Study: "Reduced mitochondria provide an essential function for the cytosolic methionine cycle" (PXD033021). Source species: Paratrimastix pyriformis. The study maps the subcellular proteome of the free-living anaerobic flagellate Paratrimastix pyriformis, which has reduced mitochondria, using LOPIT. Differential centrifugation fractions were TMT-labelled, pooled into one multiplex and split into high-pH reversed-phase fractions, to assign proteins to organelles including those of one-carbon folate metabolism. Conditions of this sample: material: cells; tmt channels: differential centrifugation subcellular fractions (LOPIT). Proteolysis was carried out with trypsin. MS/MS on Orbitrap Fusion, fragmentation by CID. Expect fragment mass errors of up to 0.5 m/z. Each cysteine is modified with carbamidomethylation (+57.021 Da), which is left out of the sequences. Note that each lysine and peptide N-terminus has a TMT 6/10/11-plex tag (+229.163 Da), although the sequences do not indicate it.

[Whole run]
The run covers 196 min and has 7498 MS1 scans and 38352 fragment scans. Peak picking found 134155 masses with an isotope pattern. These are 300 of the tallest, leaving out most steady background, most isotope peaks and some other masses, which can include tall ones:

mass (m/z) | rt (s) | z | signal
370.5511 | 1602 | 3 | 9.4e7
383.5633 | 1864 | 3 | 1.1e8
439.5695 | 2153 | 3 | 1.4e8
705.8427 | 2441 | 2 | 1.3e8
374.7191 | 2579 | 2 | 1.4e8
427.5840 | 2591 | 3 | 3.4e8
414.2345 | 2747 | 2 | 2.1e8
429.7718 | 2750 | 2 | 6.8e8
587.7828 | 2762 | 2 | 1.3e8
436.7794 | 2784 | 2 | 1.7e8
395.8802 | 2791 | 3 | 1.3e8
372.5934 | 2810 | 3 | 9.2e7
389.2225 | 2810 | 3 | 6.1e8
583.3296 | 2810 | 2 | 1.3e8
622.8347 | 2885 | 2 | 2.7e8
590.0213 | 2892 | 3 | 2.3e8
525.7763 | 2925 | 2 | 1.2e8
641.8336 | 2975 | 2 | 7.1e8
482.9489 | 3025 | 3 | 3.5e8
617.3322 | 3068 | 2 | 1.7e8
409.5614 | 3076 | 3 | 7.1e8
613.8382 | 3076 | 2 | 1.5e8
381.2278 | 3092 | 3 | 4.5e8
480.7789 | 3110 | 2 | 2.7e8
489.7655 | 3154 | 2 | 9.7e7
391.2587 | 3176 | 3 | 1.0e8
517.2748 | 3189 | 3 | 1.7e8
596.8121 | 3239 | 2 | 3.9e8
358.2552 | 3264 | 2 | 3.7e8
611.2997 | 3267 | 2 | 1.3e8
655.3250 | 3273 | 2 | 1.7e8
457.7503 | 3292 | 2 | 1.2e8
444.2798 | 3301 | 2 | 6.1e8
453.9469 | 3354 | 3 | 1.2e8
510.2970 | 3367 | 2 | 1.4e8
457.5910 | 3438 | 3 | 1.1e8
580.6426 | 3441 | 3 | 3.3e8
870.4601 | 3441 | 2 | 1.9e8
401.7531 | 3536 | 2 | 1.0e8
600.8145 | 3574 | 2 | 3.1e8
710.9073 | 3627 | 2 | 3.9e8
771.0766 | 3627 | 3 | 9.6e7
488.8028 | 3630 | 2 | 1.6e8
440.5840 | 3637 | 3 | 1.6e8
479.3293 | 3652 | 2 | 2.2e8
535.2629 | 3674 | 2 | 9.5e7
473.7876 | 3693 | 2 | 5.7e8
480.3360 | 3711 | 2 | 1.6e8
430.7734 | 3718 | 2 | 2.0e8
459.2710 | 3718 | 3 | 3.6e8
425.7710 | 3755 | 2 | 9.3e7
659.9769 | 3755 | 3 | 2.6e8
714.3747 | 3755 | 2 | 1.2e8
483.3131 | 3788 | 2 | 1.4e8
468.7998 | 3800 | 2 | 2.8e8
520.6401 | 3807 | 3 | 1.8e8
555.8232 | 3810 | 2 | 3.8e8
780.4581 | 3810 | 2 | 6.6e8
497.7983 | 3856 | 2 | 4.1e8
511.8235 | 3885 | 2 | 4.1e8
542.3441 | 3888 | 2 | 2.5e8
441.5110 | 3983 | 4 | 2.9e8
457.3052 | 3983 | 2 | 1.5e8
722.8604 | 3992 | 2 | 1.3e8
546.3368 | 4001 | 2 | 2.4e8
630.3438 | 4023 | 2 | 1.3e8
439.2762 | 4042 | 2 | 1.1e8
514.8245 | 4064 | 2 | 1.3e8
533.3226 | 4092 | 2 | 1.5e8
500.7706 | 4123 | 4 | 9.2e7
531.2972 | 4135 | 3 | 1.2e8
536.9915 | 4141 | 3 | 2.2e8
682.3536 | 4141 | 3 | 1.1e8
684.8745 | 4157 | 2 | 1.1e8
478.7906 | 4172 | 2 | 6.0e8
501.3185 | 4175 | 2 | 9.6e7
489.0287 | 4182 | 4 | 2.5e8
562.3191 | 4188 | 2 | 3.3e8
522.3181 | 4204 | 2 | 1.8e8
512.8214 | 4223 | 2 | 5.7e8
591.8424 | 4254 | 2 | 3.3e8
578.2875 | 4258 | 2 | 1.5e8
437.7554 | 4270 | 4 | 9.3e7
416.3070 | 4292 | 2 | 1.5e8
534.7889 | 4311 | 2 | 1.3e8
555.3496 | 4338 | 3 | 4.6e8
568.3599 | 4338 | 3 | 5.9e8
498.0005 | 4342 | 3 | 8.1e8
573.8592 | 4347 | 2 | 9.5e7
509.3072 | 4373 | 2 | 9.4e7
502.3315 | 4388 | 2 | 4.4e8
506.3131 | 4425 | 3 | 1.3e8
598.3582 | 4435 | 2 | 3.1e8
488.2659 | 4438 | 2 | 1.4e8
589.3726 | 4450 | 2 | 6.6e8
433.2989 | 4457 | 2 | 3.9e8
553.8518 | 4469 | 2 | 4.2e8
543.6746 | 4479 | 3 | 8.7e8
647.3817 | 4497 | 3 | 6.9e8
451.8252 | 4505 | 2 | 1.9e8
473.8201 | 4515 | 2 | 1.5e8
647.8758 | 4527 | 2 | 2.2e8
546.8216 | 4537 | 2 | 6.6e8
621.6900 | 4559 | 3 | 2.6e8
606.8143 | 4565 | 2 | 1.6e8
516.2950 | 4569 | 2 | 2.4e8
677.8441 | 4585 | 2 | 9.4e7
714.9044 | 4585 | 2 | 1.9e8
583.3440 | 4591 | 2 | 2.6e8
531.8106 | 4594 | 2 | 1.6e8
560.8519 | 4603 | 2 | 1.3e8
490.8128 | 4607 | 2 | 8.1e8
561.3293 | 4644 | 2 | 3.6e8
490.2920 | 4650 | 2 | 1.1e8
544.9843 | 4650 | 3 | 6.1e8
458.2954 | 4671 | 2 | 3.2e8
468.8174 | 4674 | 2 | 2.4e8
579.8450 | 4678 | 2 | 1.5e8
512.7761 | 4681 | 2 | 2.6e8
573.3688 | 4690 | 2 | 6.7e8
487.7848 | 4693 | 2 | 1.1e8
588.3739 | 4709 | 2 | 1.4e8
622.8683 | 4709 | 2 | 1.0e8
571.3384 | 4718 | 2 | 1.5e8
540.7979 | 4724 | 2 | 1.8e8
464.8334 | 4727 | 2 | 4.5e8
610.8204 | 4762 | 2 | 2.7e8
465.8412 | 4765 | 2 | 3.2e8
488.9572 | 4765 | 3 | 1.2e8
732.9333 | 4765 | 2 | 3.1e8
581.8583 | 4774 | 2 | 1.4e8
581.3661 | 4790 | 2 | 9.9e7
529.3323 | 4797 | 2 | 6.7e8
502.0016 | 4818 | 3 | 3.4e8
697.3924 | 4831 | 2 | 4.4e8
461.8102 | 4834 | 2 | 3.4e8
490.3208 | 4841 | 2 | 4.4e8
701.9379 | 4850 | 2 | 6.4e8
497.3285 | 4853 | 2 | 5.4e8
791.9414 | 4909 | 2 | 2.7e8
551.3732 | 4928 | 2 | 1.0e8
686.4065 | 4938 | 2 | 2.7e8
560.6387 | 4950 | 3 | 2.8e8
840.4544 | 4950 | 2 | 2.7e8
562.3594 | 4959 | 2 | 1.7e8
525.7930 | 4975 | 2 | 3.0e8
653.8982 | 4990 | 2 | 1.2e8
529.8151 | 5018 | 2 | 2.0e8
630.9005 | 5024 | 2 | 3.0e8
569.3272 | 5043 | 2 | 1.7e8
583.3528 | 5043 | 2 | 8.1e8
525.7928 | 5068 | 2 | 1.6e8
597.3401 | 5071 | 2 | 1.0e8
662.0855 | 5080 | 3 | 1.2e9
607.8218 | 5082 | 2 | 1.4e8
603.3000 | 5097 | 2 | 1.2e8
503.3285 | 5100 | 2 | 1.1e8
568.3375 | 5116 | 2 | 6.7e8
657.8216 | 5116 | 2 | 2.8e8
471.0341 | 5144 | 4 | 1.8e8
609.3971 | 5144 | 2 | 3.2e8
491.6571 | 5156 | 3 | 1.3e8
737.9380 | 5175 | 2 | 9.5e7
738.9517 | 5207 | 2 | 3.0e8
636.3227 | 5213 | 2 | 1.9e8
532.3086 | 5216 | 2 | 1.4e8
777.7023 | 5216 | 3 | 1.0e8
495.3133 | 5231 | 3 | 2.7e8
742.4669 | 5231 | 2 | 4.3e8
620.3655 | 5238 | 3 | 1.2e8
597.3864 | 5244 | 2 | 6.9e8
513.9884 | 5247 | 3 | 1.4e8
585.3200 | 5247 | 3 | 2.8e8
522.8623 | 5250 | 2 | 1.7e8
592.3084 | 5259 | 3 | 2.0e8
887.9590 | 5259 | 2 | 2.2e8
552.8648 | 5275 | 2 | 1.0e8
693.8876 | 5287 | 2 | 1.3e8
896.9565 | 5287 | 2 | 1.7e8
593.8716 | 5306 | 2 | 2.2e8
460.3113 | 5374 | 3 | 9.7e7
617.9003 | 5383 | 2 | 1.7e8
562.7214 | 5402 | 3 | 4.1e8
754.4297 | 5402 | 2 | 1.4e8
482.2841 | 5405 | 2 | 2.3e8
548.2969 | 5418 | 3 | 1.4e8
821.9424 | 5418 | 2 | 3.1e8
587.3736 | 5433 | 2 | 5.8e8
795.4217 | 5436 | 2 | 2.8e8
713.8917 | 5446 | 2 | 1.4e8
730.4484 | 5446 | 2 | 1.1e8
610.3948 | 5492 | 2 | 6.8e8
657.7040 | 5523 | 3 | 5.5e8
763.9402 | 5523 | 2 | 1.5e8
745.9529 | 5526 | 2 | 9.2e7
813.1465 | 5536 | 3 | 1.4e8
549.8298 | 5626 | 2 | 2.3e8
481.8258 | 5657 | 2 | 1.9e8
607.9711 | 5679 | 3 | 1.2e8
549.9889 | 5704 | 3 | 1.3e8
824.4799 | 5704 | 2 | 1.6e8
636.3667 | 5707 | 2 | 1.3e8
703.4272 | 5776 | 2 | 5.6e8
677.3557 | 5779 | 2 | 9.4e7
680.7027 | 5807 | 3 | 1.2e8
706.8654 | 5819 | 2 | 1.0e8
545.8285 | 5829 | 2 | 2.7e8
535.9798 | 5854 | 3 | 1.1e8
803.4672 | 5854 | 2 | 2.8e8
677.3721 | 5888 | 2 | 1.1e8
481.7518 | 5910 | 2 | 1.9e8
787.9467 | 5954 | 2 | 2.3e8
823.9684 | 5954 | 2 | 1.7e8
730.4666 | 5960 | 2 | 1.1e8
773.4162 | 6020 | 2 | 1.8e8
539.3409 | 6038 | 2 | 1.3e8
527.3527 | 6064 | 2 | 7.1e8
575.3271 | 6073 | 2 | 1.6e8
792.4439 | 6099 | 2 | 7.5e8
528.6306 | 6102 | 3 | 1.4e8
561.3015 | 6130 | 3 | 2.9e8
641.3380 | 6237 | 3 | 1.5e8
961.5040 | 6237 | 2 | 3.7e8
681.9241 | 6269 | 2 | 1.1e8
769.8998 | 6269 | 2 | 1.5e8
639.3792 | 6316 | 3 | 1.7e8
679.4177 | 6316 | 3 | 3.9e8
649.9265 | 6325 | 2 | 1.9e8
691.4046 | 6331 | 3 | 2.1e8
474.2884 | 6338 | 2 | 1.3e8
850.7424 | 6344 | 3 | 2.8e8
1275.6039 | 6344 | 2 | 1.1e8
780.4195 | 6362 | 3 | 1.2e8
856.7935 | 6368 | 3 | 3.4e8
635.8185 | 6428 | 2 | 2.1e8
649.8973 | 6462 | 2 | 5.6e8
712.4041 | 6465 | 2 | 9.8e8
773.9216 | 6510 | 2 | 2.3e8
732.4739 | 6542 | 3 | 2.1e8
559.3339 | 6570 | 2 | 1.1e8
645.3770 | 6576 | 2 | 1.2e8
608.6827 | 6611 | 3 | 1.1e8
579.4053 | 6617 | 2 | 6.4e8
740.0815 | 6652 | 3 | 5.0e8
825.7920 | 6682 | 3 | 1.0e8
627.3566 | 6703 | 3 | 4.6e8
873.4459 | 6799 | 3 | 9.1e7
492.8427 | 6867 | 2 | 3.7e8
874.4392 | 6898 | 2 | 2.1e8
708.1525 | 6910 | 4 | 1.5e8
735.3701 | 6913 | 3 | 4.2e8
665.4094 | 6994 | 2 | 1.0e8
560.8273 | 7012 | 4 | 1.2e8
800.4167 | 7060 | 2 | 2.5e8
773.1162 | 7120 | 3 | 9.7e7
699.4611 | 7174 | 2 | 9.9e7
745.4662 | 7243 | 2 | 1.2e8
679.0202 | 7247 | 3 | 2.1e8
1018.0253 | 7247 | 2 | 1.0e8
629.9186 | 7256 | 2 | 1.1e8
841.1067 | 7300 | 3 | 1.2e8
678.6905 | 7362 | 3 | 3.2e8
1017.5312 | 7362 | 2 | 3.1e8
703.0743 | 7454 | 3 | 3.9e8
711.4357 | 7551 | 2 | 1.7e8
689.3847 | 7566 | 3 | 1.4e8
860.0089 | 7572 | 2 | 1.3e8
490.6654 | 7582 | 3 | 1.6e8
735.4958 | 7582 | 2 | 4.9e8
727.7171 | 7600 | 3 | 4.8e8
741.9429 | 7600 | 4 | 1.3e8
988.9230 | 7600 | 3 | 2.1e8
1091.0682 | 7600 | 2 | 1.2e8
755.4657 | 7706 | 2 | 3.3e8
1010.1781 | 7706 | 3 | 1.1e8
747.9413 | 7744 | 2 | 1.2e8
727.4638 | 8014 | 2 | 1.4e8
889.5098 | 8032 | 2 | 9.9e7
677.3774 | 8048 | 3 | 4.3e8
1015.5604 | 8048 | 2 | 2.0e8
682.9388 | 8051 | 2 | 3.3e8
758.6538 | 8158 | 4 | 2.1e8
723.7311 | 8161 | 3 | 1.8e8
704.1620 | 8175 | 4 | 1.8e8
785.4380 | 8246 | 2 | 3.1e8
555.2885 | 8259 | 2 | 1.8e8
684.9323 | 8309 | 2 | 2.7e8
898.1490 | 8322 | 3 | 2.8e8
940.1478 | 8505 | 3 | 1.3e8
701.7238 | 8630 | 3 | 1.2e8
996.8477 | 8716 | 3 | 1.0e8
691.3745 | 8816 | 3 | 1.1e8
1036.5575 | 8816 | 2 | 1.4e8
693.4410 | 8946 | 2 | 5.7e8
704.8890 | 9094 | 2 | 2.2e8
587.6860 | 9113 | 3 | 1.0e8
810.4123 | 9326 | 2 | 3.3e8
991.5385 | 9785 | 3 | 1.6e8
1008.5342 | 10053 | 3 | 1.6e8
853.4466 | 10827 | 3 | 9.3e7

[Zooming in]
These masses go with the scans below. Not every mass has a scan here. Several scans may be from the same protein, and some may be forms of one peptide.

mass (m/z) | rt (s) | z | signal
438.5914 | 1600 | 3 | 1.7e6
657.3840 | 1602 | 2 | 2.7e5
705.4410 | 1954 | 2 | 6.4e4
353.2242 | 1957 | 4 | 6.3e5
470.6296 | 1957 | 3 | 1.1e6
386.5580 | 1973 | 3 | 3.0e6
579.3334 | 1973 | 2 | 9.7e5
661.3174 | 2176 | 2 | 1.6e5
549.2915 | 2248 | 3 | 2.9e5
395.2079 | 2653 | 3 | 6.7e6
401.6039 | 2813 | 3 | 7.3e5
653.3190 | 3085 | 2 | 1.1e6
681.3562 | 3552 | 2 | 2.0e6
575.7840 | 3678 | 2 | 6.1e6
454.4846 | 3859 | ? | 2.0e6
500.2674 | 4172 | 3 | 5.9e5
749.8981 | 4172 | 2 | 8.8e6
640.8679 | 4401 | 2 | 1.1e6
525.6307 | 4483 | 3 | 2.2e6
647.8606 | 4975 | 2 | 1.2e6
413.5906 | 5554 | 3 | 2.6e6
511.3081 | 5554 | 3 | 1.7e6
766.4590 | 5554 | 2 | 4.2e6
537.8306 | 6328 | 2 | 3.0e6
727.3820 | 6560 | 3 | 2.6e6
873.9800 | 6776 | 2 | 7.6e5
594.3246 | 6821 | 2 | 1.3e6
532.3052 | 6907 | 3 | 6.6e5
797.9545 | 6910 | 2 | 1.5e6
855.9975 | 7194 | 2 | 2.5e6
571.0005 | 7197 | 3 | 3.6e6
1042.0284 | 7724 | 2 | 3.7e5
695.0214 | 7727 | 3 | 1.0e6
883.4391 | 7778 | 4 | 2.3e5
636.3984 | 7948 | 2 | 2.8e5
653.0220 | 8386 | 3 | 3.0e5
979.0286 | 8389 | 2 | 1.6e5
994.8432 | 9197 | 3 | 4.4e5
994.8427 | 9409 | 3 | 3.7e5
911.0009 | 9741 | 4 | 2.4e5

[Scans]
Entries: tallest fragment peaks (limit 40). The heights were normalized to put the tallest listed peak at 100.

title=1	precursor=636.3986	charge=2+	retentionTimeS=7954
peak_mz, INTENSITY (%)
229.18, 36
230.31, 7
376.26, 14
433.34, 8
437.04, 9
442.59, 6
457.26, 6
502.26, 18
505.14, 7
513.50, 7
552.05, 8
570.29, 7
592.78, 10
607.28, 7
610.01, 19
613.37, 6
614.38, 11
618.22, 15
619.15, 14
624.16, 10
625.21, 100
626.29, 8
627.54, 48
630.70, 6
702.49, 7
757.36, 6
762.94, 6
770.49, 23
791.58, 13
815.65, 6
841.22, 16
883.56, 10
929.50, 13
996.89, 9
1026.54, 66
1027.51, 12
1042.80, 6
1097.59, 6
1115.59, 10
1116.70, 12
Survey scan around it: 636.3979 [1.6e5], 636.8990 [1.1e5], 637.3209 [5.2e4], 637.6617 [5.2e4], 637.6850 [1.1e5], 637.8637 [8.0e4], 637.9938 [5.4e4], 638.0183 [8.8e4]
Labelled peaks: 502.26 [y4], 702.49 [y6 +AE], 815.65 [y7 +I], 929.50 [y8 +N], 457.26 [b2 +LN], 570.29 [b3 +I], 770.49 [b5 +AE], 883.56 [b6 +L], 996.89 [b7 +L], 1097.59 [b8 +T], 614.38 [y5-NH3], 627.54 [precursor-H2O(2+)]
Leading candidate: LNIAELLTR (confidence 0.99)

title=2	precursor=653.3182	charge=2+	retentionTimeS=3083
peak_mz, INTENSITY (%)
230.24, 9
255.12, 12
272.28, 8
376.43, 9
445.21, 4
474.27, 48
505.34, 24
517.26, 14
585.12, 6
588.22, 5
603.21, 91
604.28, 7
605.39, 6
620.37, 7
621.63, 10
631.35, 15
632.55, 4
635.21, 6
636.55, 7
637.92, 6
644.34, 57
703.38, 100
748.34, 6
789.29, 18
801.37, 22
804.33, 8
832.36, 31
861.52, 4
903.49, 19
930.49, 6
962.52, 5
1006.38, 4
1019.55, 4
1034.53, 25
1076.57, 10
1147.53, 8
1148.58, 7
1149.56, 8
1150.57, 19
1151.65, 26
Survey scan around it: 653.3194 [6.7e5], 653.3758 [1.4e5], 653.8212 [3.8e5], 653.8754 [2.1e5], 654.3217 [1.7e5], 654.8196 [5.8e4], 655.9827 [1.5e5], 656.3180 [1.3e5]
Labelled peaks: 272.28 [y2 +PR], 474.27 [y4 +AM], 603.21 [y5 +E], 789.29 [y7 +AD], 1019.55 [y9 +TE], 517.26 [b3 +GTE], 588.22 [b4 +A], 703.38 [b5 +D], 832.36 [b6 +E], 903.49 [b7 +A], 1034.53 [b8 +M], 255.12 [y2-NH3], 804.33 [a6], 644.34 [precursor-H2O(2+)], 604.28 [y5 iso1]
Leading candidate: GTEADEAMPR (confidence 0.99)

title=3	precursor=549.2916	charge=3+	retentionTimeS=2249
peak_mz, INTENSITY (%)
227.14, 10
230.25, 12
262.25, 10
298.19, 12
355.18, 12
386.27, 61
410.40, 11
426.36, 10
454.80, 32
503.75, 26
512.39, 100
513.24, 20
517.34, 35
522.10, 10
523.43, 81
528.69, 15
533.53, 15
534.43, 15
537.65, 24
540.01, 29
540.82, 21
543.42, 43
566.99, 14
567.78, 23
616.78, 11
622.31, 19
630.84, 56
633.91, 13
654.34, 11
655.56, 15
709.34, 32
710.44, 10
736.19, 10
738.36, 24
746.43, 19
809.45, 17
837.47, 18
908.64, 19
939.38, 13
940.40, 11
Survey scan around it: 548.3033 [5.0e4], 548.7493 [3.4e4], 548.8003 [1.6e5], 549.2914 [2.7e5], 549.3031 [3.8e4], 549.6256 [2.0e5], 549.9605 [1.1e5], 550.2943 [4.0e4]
Labelled peaks: 386.27 [y3 +PNR], 523.43 [y4 +H], 262.25 [y4(2+)], 622.31 [y5 +V], 709.34 [y6 +S], 355.18 [y6(2+)], 837.47 [y7 +Q], 908.64 [y8 +A], 454.80 [y8(2+)], 567.78 [y10(2+) +PE], 512.39 [b3 +GPQ], 738.36 [b5 +PE], 809.45 [b6 +A], 630.84 [b10(2+)], 503.75 [b8-H2O(2+)], 543.42 [precursor-H2O(3+)], 513.24 [b3 iso1], 710.44 [y6 iso1]
Leading candidate: GPQPEAQSVHPNR (confidence 0.99)

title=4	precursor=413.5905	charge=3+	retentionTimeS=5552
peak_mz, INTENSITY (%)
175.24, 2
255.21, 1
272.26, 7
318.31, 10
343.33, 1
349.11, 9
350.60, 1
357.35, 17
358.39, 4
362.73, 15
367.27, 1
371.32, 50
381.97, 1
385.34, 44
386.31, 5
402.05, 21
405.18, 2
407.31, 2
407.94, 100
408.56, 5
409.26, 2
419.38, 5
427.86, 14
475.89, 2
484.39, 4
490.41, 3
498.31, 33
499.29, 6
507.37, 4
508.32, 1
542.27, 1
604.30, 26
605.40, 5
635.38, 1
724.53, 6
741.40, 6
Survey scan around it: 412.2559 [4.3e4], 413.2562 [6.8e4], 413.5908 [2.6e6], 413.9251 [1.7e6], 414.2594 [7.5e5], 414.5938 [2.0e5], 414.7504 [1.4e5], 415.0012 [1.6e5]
Labelled peaks: 175.24 [y1 +R], 272.26 [y2 +P], 385.34 [y3 +L], 498.31 [y4 +L], 635.38 [y5 +H], 318.31 [y5(2+)], 490.41 [b2 +LF], 604.30 [b3 +N], 741.40 [b4 +H], 371.32 [b4(2+)], 427.86 [b5(2+) +L], 484.39 [b6(2+) +L], 407.94 [precursor-H2O(3+)], 386.31 [y3 iso1], 499.29 [y4 iso1], 605.40 [b3 iso1]
Leading candidate: LFNHLLPR (confidence 0.99)

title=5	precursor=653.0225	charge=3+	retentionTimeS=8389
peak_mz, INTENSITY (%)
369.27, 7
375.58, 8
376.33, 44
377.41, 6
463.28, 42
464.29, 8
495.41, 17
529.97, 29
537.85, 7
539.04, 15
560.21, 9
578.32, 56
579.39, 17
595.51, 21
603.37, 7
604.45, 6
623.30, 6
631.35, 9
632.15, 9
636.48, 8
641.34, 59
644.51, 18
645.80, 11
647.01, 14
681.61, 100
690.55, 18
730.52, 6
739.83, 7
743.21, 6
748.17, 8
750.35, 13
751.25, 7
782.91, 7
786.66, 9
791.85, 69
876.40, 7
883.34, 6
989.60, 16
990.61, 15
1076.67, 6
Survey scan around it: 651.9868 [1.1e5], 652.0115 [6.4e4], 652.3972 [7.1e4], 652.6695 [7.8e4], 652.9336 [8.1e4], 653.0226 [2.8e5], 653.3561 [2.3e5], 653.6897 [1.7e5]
Labelled peaks: 376.33 [y1 +K], 463.28 [y2 +S], 578.32 [y3 +D], 750.35 [y5 +TA], 641.34 [y10(2+)], 876.40 [b5], 989.60 [b6 +I], 495.41 [b6(2+)], 1076.67 [b7 +S], 539.04 [b7(2+)], 690.55 [b10(2+) +MTA], 748.17 [b11(2+) +D], 791.85 [b12(2+) +S], 560.21 [y3-H2O], 631.35 [y4-H2O], 529.97 [b7-H2O(2+)], 595.51 [b8-H2O(2+)], 645.80 [b9-H2O(2+)], 681.61 [b10-H2O(2+)], 647.01 [precursor-H2O(3+)], 377.41 [y1 iso1], 464.29 [y2 iso1], 579.39 [y3 iso1], 751.25 [y5 iso1]
Leading candidate: PYWSIISMTADSK (confidence 0.99)

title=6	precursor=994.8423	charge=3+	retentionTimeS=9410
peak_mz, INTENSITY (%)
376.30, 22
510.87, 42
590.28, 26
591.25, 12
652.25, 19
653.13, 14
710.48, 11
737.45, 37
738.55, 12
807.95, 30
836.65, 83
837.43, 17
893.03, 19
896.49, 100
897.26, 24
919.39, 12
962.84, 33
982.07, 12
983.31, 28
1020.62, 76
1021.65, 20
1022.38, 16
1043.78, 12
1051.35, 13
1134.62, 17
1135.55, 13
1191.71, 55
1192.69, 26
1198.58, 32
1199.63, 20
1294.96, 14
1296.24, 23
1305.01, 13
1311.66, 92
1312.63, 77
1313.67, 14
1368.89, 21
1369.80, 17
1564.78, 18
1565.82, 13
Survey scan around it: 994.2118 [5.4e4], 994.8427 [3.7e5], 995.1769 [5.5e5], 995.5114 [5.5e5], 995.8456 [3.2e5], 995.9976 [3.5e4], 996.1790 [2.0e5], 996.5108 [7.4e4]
Labelled peaks: 376.30 [y1 +K], 737.45 [y4 +FTI], 1020.62 [y7 +PGE], 510.87 [y7(2+)], 1134.62 [y8 +N], 1191.71 [y9 +G], 807.95 [y13(2+)], 836.65 [y14(2+) +G], 893.03 [y15(2+) +I], 1051.35 [b7], 1198.58 [b8 +F], 1564.78 [b12], 896.49 [b14(2+) +NL], 982.07 [b16(2+) +GN], 590.28 [b3-NH3], 919.39 [b6-NH3], 1311.66 [b9 or y22(2+)], 591.25 [b3-NH3 iso1], 738.55 [y4 iso1], 1021.65 [y7 iso1], 1135.55 [y8 iso1], 1192.69 [y9 iso1], 1199.63 [b8 iso1], 1565.82 [b12 iso1]
Leading candidate: MMN[Deamidated]NTNDFIGPVNLGNPGEFTIK (confidence 0.30); else MMNN[Deamidated]TNDFIGPVNLGNPGEFTIK (confidence 0.30); else MMNNTN[Deamidated]DFIGPVNLGNPGEFTIK (confidence 0.30)
These differ only in where the modification sits.

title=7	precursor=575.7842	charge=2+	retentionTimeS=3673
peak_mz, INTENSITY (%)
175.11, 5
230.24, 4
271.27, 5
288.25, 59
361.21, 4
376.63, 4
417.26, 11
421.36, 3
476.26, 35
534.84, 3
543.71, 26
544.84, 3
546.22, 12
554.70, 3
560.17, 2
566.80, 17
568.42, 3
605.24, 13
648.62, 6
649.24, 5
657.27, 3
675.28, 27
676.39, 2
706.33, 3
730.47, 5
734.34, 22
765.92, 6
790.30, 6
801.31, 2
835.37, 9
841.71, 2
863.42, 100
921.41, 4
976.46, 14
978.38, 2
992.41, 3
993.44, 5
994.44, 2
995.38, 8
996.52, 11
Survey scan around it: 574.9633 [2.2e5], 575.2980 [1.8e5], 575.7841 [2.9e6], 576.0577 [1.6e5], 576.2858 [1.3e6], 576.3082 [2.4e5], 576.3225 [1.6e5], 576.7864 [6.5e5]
Labelled peaks: 175.11 [y1 +R], 288.25 [y2 +L], 417.26 [y3 +E], 546.22 [y4 +E], 675.28 [y5 +E], 790.30 [y6 +D], 361.21 [b1 +M], 476.26 [b2 +D], 605.24 [b3 +E], 734.34 [b4 +E], 863.42 [b5 +E], 976.46 [b6 +L], 271.27 [y2-NH3], 657.27 [y5-H2O], 706.33 [a4], 835.37 [a5], 566.80 [precursor-H2O(2+)], 676.39 [y5 iso1]
Leading candidate: MDEEELR (confidence 0.99)

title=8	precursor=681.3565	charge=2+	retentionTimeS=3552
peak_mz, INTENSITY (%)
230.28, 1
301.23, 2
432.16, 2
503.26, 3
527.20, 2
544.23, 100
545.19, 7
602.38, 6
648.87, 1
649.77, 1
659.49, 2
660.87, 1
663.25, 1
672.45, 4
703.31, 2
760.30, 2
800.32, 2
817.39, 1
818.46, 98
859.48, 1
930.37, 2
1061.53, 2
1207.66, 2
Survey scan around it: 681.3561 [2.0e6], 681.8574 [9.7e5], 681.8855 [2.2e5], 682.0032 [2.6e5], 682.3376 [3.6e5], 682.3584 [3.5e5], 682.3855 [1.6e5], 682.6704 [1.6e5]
Labelled peaks: 544.23 [y5], 659.49 [y6 +D], 301.23 [b1 +A], 432.16 [b2 +M], 503.26 [b3 +A], 602.38 [b4 +V], 818.46 [b6 +TD], 800.32 [b6-H2O], 672.45 [precursor-H2O(2+)], 545.19 [y5 iso1]
Leading candidate: AMAVTDPNTGR (confidence 0.99)

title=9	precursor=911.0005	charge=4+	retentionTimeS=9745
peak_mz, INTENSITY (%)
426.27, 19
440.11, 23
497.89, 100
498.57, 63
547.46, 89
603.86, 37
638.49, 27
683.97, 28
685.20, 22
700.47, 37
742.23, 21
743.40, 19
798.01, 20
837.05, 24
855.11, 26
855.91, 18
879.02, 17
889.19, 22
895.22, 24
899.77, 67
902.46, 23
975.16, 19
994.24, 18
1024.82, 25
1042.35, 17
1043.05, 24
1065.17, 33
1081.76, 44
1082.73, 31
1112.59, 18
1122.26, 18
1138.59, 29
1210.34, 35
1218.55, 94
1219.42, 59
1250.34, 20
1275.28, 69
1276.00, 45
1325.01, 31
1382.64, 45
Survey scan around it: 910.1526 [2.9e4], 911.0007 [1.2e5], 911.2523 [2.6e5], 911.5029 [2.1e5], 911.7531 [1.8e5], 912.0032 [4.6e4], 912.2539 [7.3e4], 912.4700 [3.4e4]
Labelled peaks: 700.47 [y10(2+)], 837.05 [y13(2+) +TGD], 1081.76 [y17(2+)], 1138.59 [y18(2+) +L], 1218.55 [y19(2+) +C], 742.23 [b5], 440.11 [b6(2+) +H], 497.89 [b7(2+) +D], 547.46 [b8(2+) +V], 603.86 [b9(2+) +I], 683.97 [b10(2+) +C], 798.01 [b12(2+) +LD], 855.11 [b13(2+) +N], 1112.59 [b18-H2O(2+)]
Leading candidate: LVNEGHDVICLDNLFTGDKLNIAELLTR (confidence 0.99)

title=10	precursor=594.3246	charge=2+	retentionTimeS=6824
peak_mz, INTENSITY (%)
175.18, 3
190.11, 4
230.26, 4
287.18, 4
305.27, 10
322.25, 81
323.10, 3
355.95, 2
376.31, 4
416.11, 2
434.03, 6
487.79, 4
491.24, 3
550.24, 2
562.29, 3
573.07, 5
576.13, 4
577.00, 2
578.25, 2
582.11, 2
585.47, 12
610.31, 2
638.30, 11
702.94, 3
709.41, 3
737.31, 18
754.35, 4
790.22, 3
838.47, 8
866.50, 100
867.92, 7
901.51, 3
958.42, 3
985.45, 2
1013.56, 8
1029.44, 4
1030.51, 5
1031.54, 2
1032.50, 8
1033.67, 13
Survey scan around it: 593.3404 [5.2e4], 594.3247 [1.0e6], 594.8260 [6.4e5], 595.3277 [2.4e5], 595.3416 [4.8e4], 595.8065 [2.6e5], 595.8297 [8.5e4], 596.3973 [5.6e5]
Labelled peaks: 175.18 [y1 +R], 322.25 [y2 +F], 550.24 [y4 +VE], 754.35 [y6 +GF], 901.51 [y7 +F], 287.18 [b1 +G], 491.24 [b3 +FG], 638.30 [b4 +F], 737.31 [b5 +V], 866.50 [b6 +E], 1013.56 [b7 +F], 305.27 [y2-NH3], 416.11 [b2-H2O], 610.31 [a4], 709.41 [a5], 838.47 [a6], 985.45 [a7], 585.47 [precursor-H2O(2+)]
Leading candidate: GFGFVEFR (confidence 0.99)

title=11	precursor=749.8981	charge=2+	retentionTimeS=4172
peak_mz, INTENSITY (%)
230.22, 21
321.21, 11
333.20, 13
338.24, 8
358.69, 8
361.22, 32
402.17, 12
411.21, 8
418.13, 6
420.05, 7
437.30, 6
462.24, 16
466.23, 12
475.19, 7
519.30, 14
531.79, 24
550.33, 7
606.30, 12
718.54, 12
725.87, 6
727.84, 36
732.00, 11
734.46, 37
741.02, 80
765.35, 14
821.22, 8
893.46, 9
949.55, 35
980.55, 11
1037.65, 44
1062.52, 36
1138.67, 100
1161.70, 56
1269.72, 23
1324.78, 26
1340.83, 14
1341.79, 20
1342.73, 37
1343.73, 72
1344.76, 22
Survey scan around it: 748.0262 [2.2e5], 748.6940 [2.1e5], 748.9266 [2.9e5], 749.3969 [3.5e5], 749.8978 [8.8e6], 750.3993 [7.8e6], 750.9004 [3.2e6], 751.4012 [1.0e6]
Labelled peaks: 338.24 [y2 +YR], 437.30 [y3 +V], 550.33 [y4 +L], 765.35 [y6 +SQ], 893.46 [y7 +Q], 980.55 [y8 +S], 1037.65 [y9 +G], 1138.67 [y10 +T], 361.22 [b1 +M], 462.24 [b2 +T], 519.30 [b3 +G], 606.30 [b4 +S], 734.46 [b5 +Q], 949.55 [b7 +SQ], 1062.52 [b8 +L], 1161.70 [b9 +V], 1324.78 [b10 +Y], 321.21 [y2-NH3], 333.20 [a1], 741.02 [precursor-H2O(2+)]
Leading candidate: MTGSQSQLVYR (confidence 0.99)

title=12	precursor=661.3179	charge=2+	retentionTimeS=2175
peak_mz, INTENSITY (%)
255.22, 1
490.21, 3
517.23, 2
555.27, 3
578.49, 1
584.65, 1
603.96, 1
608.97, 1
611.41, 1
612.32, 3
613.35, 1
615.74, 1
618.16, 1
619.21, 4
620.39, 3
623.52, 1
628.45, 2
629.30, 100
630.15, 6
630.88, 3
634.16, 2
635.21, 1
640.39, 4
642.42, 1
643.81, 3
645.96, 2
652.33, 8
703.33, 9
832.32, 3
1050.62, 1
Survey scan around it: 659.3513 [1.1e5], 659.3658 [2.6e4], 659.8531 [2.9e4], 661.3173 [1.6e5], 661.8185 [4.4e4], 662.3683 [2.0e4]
Compared with scan 2, the neutral mass is about 16.00 Da heavier. The peaks in common include that scan's b5 and b6. Shifted by that mass: scan 2's y4 to 490.21, y5 to 619.21.
Labelled peaks: 490.21 [y4], 619.21 [y5 +E], 703.33 [b5], 832.32 [b6 +E], 652.33 [precursor-H2O(2+)]
Leading candidate: GTEADEAM[Oxidation]PR (confidence 0.90)

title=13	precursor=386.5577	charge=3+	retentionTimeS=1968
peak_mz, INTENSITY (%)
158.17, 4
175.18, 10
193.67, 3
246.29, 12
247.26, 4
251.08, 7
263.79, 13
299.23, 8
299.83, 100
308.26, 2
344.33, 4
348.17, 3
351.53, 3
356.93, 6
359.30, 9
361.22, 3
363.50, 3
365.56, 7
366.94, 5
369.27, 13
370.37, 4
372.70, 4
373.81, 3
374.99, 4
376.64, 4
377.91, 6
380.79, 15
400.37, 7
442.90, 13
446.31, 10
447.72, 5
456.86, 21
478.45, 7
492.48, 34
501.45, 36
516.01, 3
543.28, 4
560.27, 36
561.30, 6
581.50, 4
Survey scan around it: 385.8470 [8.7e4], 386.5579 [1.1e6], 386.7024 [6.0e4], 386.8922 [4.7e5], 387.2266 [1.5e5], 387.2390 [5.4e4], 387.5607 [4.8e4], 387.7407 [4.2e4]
Labelled peaks: 175.18 [y1 +R], 246.29 [y2 +A], 359.30 [y3 +L], 446.31 [y4 +S], 560.27 [y5 +N], 299.83 [b3(2+) +RPD], 356.93 [b4(2+) +N], 400.37 [b5(2+) +S], 456.86 [b6(2+) +L], 492.48 [b7(2+) +A], 158.17 [y1-NH3], 380.79 [precursor-H2O(3+)], 561.30 [y5 iso1]
Leading candidate: RPDNSLAR (confidence 0.99)

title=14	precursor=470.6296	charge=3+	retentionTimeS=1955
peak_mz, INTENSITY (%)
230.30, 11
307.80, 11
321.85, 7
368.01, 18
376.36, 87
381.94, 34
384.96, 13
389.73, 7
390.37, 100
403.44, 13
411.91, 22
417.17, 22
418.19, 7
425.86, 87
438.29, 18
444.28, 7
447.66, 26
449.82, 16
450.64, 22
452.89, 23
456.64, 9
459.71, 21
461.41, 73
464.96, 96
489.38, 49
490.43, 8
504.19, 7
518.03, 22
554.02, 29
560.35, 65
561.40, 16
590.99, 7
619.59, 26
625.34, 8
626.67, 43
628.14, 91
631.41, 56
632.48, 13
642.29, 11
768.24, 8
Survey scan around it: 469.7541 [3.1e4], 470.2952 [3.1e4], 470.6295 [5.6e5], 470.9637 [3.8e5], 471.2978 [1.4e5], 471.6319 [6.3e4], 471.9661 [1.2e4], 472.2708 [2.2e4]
Labelled peaks: 376.36 [y1 +K], 489.38 [y2 +L], 560.35 [y3 +A], 631.41 [y4 +A], 384.96 [y5(2+) +H], 642.29 [b4], 321.85 [b4(2+)], 390.37 [b5(2+) +H], 425.86 [b6(2+) +A], 461.41 [b7(2+) +A], 518.03 [b8(2+) +L], 464.96 [precursor-H2O(3+)], 490.43 [y2 iso1], 561.40 [y3 iso1], 632.48 [y4 iso1]
Leading candidate: RGQAHAALK (confidence 0.99)

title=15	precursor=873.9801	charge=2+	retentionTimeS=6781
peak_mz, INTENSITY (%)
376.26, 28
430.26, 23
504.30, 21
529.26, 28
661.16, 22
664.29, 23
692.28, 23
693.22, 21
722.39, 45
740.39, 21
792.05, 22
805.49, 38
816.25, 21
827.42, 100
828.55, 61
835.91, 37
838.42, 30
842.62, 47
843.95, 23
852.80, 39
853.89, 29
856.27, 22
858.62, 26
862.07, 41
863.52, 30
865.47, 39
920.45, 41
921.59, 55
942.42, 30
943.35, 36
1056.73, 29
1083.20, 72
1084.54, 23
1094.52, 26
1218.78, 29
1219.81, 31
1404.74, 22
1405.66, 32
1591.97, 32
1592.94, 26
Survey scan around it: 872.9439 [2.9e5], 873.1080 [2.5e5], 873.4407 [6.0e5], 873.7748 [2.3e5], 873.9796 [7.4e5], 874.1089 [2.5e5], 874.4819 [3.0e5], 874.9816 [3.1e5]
Labelled peaks: 376.26 [y1 +K], 504.30 [y2 +Q], 664.29 [y3 +C], 827.42 [y4 +Y], 942.42 [y5 +D], 1404.74 [y9], 430.26 [b2 +LS], 529.26 [b3 +V], 692.28 [b4 +Y], 805.49 [b5 +L], 920.45 [b6 +D], 828.55 [y4 iso1]
Leading candidate: LSVYLDYCQK (confidence 0.99)

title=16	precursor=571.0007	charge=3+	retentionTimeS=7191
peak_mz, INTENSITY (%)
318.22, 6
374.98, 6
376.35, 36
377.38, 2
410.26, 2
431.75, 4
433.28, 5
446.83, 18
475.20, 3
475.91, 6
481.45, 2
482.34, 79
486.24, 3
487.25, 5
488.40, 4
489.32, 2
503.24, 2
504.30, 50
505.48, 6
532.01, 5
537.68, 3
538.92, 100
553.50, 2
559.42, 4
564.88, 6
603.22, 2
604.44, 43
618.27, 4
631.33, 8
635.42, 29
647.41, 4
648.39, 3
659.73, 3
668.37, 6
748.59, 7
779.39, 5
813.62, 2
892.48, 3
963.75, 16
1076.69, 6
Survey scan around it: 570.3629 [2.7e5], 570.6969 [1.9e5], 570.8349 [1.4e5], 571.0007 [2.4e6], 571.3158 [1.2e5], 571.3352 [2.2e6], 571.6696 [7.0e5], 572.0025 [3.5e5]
Labelled peaks: 376.35 [y1 +K], 504.30 [y2 +Q], 635.42 [y3 +M], 318.22 [y3(2+)], 748.59 [y4 +L], 374.98 [y4(2+)], 779.39 [b5], 892.48 [b6 +L], 446.83 [b6(2+)], 963.75 [b7 +A], 482.34 [b7(2+)], 1076.69 [b8 +L], 538.92 [b8(2+)], 604.44 [b9(2+) +M], 668.37 [b10(2+) +Q], 377.38 [y1 iso1], 505.48 [y2 iso1]
Leading candidate: SAVYELALMQK (confidence 0.99)

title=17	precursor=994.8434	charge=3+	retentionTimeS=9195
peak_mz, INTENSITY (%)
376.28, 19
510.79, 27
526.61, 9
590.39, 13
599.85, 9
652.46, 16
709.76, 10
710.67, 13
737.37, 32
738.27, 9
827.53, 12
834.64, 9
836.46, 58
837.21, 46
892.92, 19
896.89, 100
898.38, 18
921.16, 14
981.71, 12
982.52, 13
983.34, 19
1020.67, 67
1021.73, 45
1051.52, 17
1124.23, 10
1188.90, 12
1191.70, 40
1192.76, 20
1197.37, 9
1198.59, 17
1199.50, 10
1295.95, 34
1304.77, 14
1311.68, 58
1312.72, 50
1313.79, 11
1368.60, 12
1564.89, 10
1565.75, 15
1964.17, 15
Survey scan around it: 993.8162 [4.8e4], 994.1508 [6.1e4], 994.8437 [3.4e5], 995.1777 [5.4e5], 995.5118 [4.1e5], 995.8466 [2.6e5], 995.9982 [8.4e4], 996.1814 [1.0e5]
Labelled peaks: 376.28 [y1 +K], 590.39 [y3 +TI], 737.37 [y4 +F], 1020.67 [y7 +PGE], 510.79 [y7(2+)], 1191.70 [y9 +GN], 1304.77 [y10 +L], 709.76 [y11(2+) +N], 836.46 [y14(2+) +GPV], 892.92 [y15(2+) +I], 1051.52 [b7], 1198.59 [b8 +F], 599.85 [b8(2+)], 1368.60 [b10 +IG], 1564.89 [b12 +PV], 896.89 [b14(2+) +NL], 1197.37 [b20(2+)], 827.53 [y14-H2O(2+)], 1311.68 [y22(2+) or b9], 738.27 [y4 iso1], 1021.73 [y7 iso1], 1192.76 [y9 iso1], 1199.50 [b8 iso1]
Leading candidate: MMNNTN[Deamidated]DFIGPVNLGNPGEFTIK (confidence 0.35); else MMNN[Deamidated]TNDFIGPVNLGNPGEFTIK (confidence 0.30); else MMN[Deamidated]NTNDFIGPVNLGNPGEFTIK (confidence 0.30)
These differ only in where the modification sits.

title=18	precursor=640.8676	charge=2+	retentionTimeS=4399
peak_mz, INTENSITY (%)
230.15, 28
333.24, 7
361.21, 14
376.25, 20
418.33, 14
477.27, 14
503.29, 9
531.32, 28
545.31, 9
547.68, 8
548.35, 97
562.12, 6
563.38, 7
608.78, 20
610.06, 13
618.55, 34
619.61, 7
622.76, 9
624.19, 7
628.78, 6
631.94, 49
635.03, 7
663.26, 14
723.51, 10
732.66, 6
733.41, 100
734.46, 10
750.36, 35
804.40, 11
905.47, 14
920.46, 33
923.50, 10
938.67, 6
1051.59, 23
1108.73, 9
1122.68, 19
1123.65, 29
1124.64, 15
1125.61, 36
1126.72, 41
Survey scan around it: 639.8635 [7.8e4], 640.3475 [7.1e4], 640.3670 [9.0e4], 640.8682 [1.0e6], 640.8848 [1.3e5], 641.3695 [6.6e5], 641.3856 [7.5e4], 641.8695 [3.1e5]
Labelled peaks: 376.25 [y1 +K], 477.27 [y2 +T], 548.35 [y3 +A], 663.26 [y4 +D], 750.36 [y5 +S], 920.46 [y7 +GL], 361.21 [b1 +M], 418.33 [b2 +G], 531.32 [b3 +L], 733.41 [b5 +SD], 804.40 [b6 +A], 905.47 [b7 +T], 333.24 [a1], 503.29 [a3], 631.94 [precursor-H2O(2+)], 734.46 [b5 iso1]
Leading candidate: MGLSDATK (confidence 0.99)

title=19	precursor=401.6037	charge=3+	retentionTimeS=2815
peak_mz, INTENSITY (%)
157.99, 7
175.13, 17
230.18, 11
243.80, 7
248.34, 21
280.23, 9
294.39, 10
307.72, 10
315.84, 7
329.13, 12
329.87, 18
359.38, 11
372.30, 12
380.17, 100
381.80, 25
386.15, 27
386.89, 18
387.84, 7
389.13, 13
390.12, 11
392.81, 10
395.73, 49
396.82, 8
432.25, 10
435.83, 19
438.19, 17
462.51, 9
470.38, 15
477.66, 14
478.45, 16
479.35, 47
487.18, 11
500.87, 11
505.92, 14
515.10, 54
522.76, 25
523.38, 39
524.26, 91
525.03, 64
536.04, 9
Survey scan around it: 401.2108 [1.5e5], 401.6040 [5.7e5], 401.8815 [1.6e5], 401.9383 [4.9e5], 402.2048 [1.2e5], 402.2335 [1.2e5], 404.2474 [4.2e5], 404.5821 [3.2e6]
Labelled peaks: 175.13 [y1 +R], 432.25 [y4 +VSA], 294.39 [b1(2+) +K], 329.87 [b2(2+) +A], 435.83 [b4(2+) +IV], 479.35 [b5(2+) +S], 515.10 [b6(2+) +A], 157.99 [y1-NH3], 395.73 [precursor-H2O(3+)]
Leading candidate: KAIVSAR (confidence 0.98)

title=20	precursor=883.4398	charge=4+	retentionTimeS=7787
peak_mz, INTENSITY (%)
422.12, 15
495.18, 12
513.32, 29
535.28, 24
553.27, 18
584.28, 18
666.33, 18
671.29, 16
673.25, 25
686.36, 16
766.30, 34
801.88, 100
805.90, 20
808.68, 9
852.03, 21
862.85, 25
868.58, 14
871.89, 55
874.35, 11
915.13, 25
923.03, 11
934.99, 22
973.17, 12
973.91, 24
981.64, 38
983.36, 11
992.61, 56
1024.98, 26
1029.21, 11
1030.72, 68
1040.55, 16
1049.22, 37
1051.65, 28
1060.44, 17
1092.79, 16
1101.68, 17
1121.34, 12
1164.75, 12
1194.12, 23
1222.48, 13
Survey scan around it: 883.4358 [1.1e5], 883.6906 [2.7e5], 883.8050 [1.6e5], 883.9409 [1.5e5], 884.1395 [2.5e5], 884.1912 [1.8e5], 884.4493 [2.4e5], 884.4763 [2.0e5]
Labelled peaks: no ion series assigned
Leading candidate: none found

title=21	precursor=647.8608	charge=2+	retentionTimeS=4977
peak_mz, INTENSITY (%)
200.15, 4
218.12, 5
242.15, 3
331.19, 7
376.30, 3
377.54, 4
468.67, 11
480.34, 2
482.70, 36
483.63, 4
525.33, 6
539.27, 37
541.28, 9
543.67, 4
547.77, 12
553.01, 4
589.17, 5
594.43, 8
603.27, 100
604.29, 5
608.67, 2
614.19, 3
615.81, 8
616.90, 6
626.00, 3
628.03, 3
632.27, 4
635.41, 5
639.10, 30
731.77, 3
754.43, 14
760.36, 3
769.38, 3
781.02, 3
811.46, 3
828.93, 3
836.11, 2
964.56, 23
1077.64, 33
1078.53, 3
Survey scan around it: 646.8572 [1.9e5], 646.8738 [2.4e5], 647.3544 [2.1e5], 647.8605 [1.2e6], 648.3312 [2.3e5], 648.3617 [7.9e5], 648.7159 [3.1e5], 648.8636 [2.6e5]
Labelled peaks: 218.12 [y2 +QA], 331.19 [y3 +L], 541.28 [y5 +PI], 480.34 [b2 +HL], 594.43 [b3 +N], 754.43 [b4 +C], 964.56 [b6 +PI], 482.70 [b6(2+)], 1077.64 [b7 +L], 539.27 [b7(2+)], 603.27 [b8(2+) +Q], 200.15 [y2-H2O], 639.10 [precursor-H2O(2+)], 1078.53 [b7 iso1]
Leading candidate: HLNCPILQA (confidence 0.99)

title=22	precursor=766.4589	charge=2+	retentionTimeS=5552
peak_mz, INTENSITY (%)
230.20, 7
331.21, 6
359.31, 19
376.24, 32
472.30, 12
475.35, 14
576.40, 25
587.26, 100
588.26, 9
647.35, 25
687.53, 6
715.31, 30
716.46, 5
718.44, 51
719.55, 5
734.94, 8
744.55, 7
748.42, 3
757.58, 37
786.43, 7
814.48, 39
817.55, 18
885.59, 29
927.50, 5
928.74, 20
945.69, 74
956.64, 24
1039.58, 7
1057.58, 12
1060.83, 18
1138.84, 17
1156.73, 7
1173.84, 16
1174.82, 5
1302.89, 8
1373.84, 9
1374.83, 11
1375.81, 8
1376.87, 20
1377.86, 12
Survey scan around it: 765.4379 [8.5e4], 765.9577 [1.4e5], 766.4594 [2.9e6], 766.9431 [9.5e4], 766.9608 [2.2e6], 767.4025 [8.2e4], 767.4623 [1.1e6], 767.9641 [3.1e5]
Labelled peaks: 376.24 [y1 +K], 475.35 [y2 +V], 576.40 [y3 +T], 647.35 [y4 +A], 718.44 [y5 +A], 817.55 [y6 +V], 945.69 [y7 +Q], 1060.83 [y8 +D], 1173.84 [y9 +L], 359.31 [b1 +E], 472.30 [b2 +L], 587.26 [b3 +D], 715.31 [b4 +Q], 814.48 [b5 +V], 885.59 [b6 +A], 956.64 [b7 +A], 1057.58 [b8 +T], 927.50 [y7-H2O], 1039.58 [b8-H2O], 331.21 [a1], 687.53 [a4], 786.43 [a5], 757.58 [precursor-H2O(2+)], 588.26 [b3 iso1], 716.46 [b4 iso1], 719.55 [y5 iso1], 1174.82 [y9 iso1]
Leading candidate: ELDQVAATVK (confidence 0.99)

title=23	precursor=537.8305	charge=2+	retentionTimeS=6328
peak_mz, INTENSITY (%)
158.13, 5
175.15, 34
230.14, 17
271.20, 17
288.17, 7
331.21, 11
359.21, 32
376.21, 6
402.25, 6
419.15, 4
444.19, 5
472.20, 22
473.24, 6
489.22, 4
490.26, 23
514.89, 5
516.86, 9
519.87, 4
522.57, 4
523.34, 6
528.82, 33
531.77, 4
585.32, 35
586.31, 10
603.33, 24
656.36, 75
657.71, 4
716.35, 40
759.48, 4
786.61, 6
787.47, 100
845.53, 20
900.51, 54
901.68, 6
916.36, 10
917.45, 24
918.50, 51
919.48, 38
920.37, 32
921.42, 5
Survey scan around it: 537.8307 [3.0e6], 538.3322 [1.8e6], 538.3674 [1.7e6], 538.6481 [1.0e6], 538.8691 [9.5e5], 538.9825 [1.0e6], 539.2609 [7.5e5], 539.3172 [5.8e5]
Labelled peaks: 175.15 [y1 +R], 288.17 [y2 +L], 419.15 [y3 +M], 490.26 [y4 +A], 603.33 [y5 +I], 716.35 [y6 +I], 359.21 [b1 +E], 472.20 [b2 +I], 585.32 [b3 +I], 656.36 [b4 +A], 787.47 [b5 +M], 900.51 [b6 +L], 158.13 [y1-NH3], 271.20 [y2-NH3], 402.25 [y3-NH3], 331.21 [a1], 444.19 [a2], 759.48 [a5], 528.82 [precursor-H2O(2+)], 901.68 [b6 iso1]
Leading candidate: EIIAMLR (confidence 0.99)

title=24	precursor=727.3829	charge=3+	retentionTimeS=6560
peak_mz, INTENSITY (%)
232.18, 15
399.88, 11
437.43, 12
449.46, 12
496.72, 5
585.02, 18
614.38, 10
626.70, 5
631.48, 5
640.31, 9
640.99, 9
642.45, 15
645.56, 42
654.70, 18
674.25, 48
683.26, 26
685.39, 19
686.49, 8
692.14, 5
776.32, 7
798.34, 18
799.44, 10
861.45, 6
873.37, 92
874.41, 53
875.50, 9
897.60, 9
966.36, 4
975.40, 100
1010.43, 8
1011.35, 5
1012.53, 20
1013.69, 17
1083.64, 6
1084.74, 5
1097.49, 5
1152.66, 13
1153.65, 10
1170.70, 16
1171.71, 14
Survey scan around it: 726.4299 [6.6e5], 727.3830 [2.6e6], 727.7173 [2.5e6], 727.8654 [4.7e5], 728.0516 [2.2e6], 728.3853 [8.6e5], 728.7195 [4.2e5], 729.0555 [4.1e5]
Labelled peaks: 232.18 [y2 +GR], 776.32 [y7], 873.37 [y8 +P], 437.43 [y8(2+)], 1010.43 [y9 +H], 1097.49 [y10 +S], 585.02 [y11(2+) +A], 642.45 [y12(2+) +D], 692.14 [y13(2+) +V], 614.38 [b4], 685.39 [b5 +A], 798.34 [b6 +L], 399.88 [b6(2+)], 897.60 [b7 +V], 449.46 [b7(2+)], 1012.53 [b8 +D], 1083.64 [b9 +A], 1170.70 [b10 +S], 654.70 [b11(2+) +H], 861.45 [b15(2+)], 975.40 [b17(2+) +LD], 496.72 [y9-H2O(2+)], 1152.66 [b10-H2O], 645.56 [b11-H2O(2+)], 683.26 [y13-NH3(2+) or y13-H2O(2+)], 686.49 [b5 iso1], 799.44 [b6 iso1], 874.41 [y8 iso1], 1011.35 [y9 iso1], 1084.74 [b9 iso1], 1153.65 [b10-H2O iso1], 1171.71 [b10 iso1]
Leading candidate: ALEAALVDASHPGMQLDGR (confidence 0.99)

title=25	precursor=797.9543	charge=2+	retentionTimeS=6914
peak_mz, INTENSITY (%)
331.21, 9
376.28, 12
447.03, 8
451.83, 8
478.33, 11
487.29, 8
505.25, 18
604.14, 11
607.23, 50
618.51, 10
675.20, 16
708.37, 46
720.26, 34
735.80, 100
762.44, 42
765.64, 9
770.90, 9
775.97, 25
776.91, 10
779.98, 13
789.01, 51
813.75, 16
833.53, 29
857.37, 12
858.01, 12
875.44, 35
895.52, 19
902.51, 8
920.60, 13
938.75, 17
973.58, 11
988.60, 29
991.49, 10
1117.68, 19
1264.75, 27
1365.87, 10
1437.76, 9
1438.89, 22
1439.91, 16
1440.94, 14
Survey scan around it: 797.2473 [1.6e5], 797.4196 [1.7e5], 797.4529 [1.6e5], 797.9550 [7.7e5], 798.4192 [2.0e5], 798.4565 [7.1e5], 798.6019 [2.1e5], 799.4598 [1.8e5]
Labelled peaks: 762.44 [y7], 875.44 [y8 +L], 988.60 [y9 +I], 1117.68 [y10 +E], 1264.75 [y11 +F], 331.21 [b1 +T], 478.33 [b2 +F], 607.23 [b3 +E], 720.26 [b4 +I], 833.53 [b5 +L], 920.60 [b6 +S], 991.49 [b7 +A], 902.51 [b6-H2O], 973.58 [b7-H2O], 789.01 [precursor-H2O(2+)]
Leading candidate: TFEILSASTQLR (confidence 0.99)

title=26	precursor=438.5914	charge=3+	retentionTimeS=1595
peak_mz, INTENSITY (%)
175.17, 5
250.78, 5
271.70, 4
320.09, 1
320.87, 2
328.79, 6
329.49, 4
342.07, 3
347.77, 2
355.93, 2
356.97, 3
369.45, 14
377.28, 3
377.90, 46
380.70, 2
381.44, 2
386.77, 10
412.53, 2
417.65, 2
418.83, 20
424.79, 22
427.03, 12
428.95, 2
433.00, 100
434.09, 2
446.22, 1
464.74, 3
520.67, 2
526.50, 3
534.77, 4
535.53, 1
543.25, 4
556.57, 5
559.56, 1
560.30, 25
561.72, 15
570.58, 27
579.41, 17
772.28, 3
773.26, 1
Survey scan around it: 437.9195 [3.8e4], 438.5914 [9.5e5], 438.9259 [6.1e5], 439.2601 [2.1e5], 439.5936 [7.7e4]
Against scan 13, the neutral mass is about 156.10 Da heavier. The peaks in common include scan 13's y1 and y5. Moved by the same mass, divided by the ion's charge: scan 13's b3(2+) to 377.90 (b4(2+) here), b6(2+) to 534.77 (b7(2+) here), b7(2+) to 570.58 (b8(2+) here).
Labelled peaks: 175.17 [y1 +R], 560.30 [y5], 772.28 [y7 +PD], 386.77 [y7(2+)], 464.74 [y8(2+) +R], 377.90 [b4(2+)], 534.77 [b7(2+) +NSL], 570.58 [b8(2+) +A], 543.25 [y5-NH3], 561.72 [b8-H2O(2+) or b8-NH3(2+)], 433.00 [precursor-H2O(3+)], 773.26 [y7 iso1]
Leading candidate: RRPDNSLAR (confidence 0.90)

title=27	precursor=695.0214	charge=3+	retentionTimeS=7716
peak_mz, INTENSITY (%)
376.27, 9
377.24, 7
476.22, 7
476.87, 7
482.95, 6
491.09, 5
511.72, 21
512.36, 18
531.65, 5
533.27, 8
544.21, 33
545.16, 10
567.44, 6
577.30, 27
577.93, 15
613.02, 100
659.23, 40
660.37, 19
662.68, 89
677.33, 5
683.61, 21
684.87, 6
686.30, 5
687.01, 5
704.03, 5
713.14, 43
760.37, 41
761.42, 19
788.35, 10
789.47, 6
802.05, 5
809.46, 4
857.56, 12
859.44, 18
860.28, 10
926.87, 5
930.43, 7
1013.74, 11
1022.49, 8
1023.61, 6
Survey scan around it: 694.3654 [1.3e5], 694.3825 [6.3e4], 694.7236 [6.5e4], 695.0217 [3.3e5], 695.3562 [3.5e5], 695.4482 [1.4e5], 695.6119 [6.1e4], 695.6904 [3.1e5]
Relative to scan 8, this peptide measures about 721.34 Da heavier. The peaks in common include that scan's y5 and y6. Shifted by that mass: scan 8's b1 to 1022.49 (b7 here).
Labelled peaks: 544.21 [y5], 659.23 [y6 +D], 760.37 [y7 +T], 859.44 [y8 +V], 930.43 [y9 +A], 531.65 [y10(2+) +M], 788.35 [b5], 1022.49 [b7 +YA], 511.72 [b7(2+)], 577.30 [b8(2+) +M], 613.02 [b9(2+) +A], 662.68 [b10(2+) +V], 713.14 [b11(2+) +T], 545.16 [y5 iso1], 761.42 [y7 iso1], 789.47 [b5 iso1], 860.28 [y8 iso1], 1023.61 [b7 iso1]
Leading candidate: YGPLQYAMAVTDPNTGR (confidence 0.99)

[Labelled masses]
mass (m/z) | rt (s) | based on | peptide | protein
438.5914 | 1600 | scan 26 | RRPDNSLAR | UDP-glucuronic acid decarboxylase 1 (A0ABQ8U5L2)
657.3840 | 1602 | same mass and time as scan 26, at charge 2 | RRPDNSLAR | UDP-glucuronic acid decarboxylase 1 (A0ABQ8U5L2)
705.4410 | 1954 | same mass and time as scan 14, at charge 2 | RGQAHAALK | peptidylprolyl isomerase (A0ABQ8U2W1)
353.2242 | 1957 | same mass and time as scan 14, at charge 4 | RGQAHAALK | peptidylprolyl isomerase (A0ABQ8U2W1)
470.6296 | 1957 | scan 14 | RGQAHAALK | peptidylprolyl isomerase (A0ABQ8U2W1)
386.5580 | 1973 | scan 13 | RPDNSLAR | UDP-glucuronic acid decarboxylase 1 (A0ABQ8U5L2)
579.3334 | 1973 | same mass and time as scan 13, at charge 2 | RPDNSLAR | UDP-glucuronic acid decarboxylase 1 (A0ABQ8U5L2)
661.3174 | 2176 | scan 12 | GTEADEAM[Oxidation]PR | RNA-binding protein 28 (A0ABQ8UX37)
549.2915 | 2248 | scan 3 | GPQPEAQSVHPNR | RNA-binding protein 28 (A0ABQ8UX37)
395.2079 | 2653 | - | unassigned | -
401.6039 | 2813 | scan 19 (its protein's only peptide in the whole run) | KAIVSAR | FHA domain-interacting nucleolar phosphoprotein (A0ABQ8UUE3) (rests on one peptide)
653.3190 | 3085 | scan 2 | GTEADEAMPR | RNA-binding protein 28 (A0ABQ8UX37)
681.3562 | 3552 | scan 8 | AMAVTDPNTGR | RNA-binding protein 28 (A0ABQ8UX37)
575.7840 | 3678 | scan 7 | MDEEELR | RNA-binding protein 28 (A0ABQ8UX37)
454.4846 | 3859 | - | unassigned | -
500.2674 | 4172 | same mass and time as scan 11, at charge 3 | MTGSQSQLVYR | UDP-glucuronic acid decarboxylase 1 (A0ABQ8U5L2)
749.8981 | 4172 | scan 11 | MTGSQSQLVYR | UDP-glucuronic acid decarboxylase 1 (A0ABQ8U5L2)
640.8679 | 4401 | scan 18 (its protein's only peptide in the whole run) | MGLSDATK | General transcription factor TFIIB (A0ABQ8UHY4) (rests on one peptide)
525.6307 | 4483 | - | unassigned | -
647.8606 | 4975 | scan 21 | HLNCPILQA | UDP-glucuronic acid decarboxylase 1 (A0ABQ8U5L2)
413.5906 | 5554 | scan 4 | LFNHLLPR | peptidylprolyl isomerase (A0ABQ8U2W1)
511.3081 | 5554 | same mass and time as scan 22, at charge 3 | ELDQVAATVK | peptidylprolyl isomerase (A0ABQ8U2W1)
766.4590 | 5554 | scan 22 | ELDQVAATVK | peptidylprolyl isomerase (A0ABQ8U2W1)
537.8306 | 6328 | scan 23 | EIIAMLR | Glycine C-acetyltransferase (A0ABQ8UQ35)
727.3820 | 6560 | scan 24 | ALEAALVDASHPGMQLDGR | RNA-binding protein 28 (A0ABQ8UX37)
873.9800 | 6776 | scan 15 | LSVYLDYCQK | peptidylprolyl isomerase (A0ABQ8U2W1)
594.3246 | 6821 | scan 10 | GFGFVEFR | RNA-binding protein 28 (A0ABQ8UX37)
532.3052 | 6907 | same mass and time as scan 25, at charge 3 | TFEILSASTQLR | Glycine C-acetyltransferase (A0ABQ8UQ35)
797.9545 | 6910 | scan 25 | TFEILSASTQLR | Glycine C-acetyltransferase (A0ABQ8UQ35)
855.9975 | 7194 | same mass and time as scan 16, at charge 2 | SAVYELALMQK | OST3 / OST6 family (A0ABQ8UDU9)
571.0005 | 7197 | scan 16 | SAVYELALMQK | OST3 / OST6 family (A0ABQ8UDU9)
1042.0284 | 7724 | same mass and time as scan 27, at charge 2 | YGPLQYAMAVTDPNTGR | RNA-binding protein 28 (A0ABQ8UX37)
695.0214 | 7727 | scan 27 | YGPLQYAMAVTDPNTGR | RNA-binding protein 28 (A0ABQ8UX37)
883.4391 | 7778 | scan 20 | unassigned | -
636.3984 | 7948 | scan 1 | LNIAELLTR | UDP-glucuronic acid decarboxylase 1 (A0ABQ8U5L2)
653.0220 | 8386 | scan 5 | PYWSIISMTADSK | OST3 / OST6 family (A0ABQ8UDU9)
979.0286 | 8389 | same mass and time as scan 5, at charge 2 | PYWSIISMTADSK | OST3 / OST6 family (A0ABQ8UDU9)
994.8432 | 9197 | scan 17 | MMNNTN[Deamidated]DFIGPVNLGNPGEFTIK (site uncertain) | UDP-glucuronic acid decarboxylase 1 (A0ABQ8U5L2)
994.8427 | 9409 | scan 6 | MMN[Deamidated]NTNDFIGPVNLGNPGEFTIK (site uncertain) | UDP-glucuronic acid decarboxylase 1 (A0ABQ8U5L2)
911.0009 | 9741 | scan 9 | LVNEGHDVICLDNLFTGDKLNIAELLTR | UDP-glucuronic acid decarboxylase 1 (A0ABQ8U5L2)

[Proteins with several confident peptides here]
- Scans 1, 6, 9, 11, 13, 17, 21 and 26: 7 peptides of UDP-glucuronic acid decarboxylase 1 (PAPYR_10609, A0ABQ8U5L2). These scans cover residues 33-60, 117-125, 237-259, 268-278 and 288-296 of its 336 residues.
- Scans 2, 3, 7, 8, 10, 12, 24 and 27: 7 peptides of RNA-binding protein 28 (PAPYR_408, A0ABQ8UX37). These scans cover residues 18-34, 52-70, 226-232, 266-273, 404-416 and 513-522 of its 543 residues.
- Scans 4, 14, 15 and 22: 4 peptides of peptidylprolyl isomerase (PAPYR_11920, A0ABQ8U2W1). These scans cover residues 48-55, 250-259, 316-324 and 349-358 of its 373 residues.
- Scans 5 and 16: 2 peptides of OST3 / OST6 family (PAPYR_8630, A0ABQ8UDU9). These scans cover residues 19-31 and 73-83 of its 285 residues.
- Scans 23 and 25: 2 peptides of Glycine C-acetyltransferase (PAPYR_2308, A0ABQ8UQ35). These scans cover residues 257-263 and 286-297 of its 400 residues.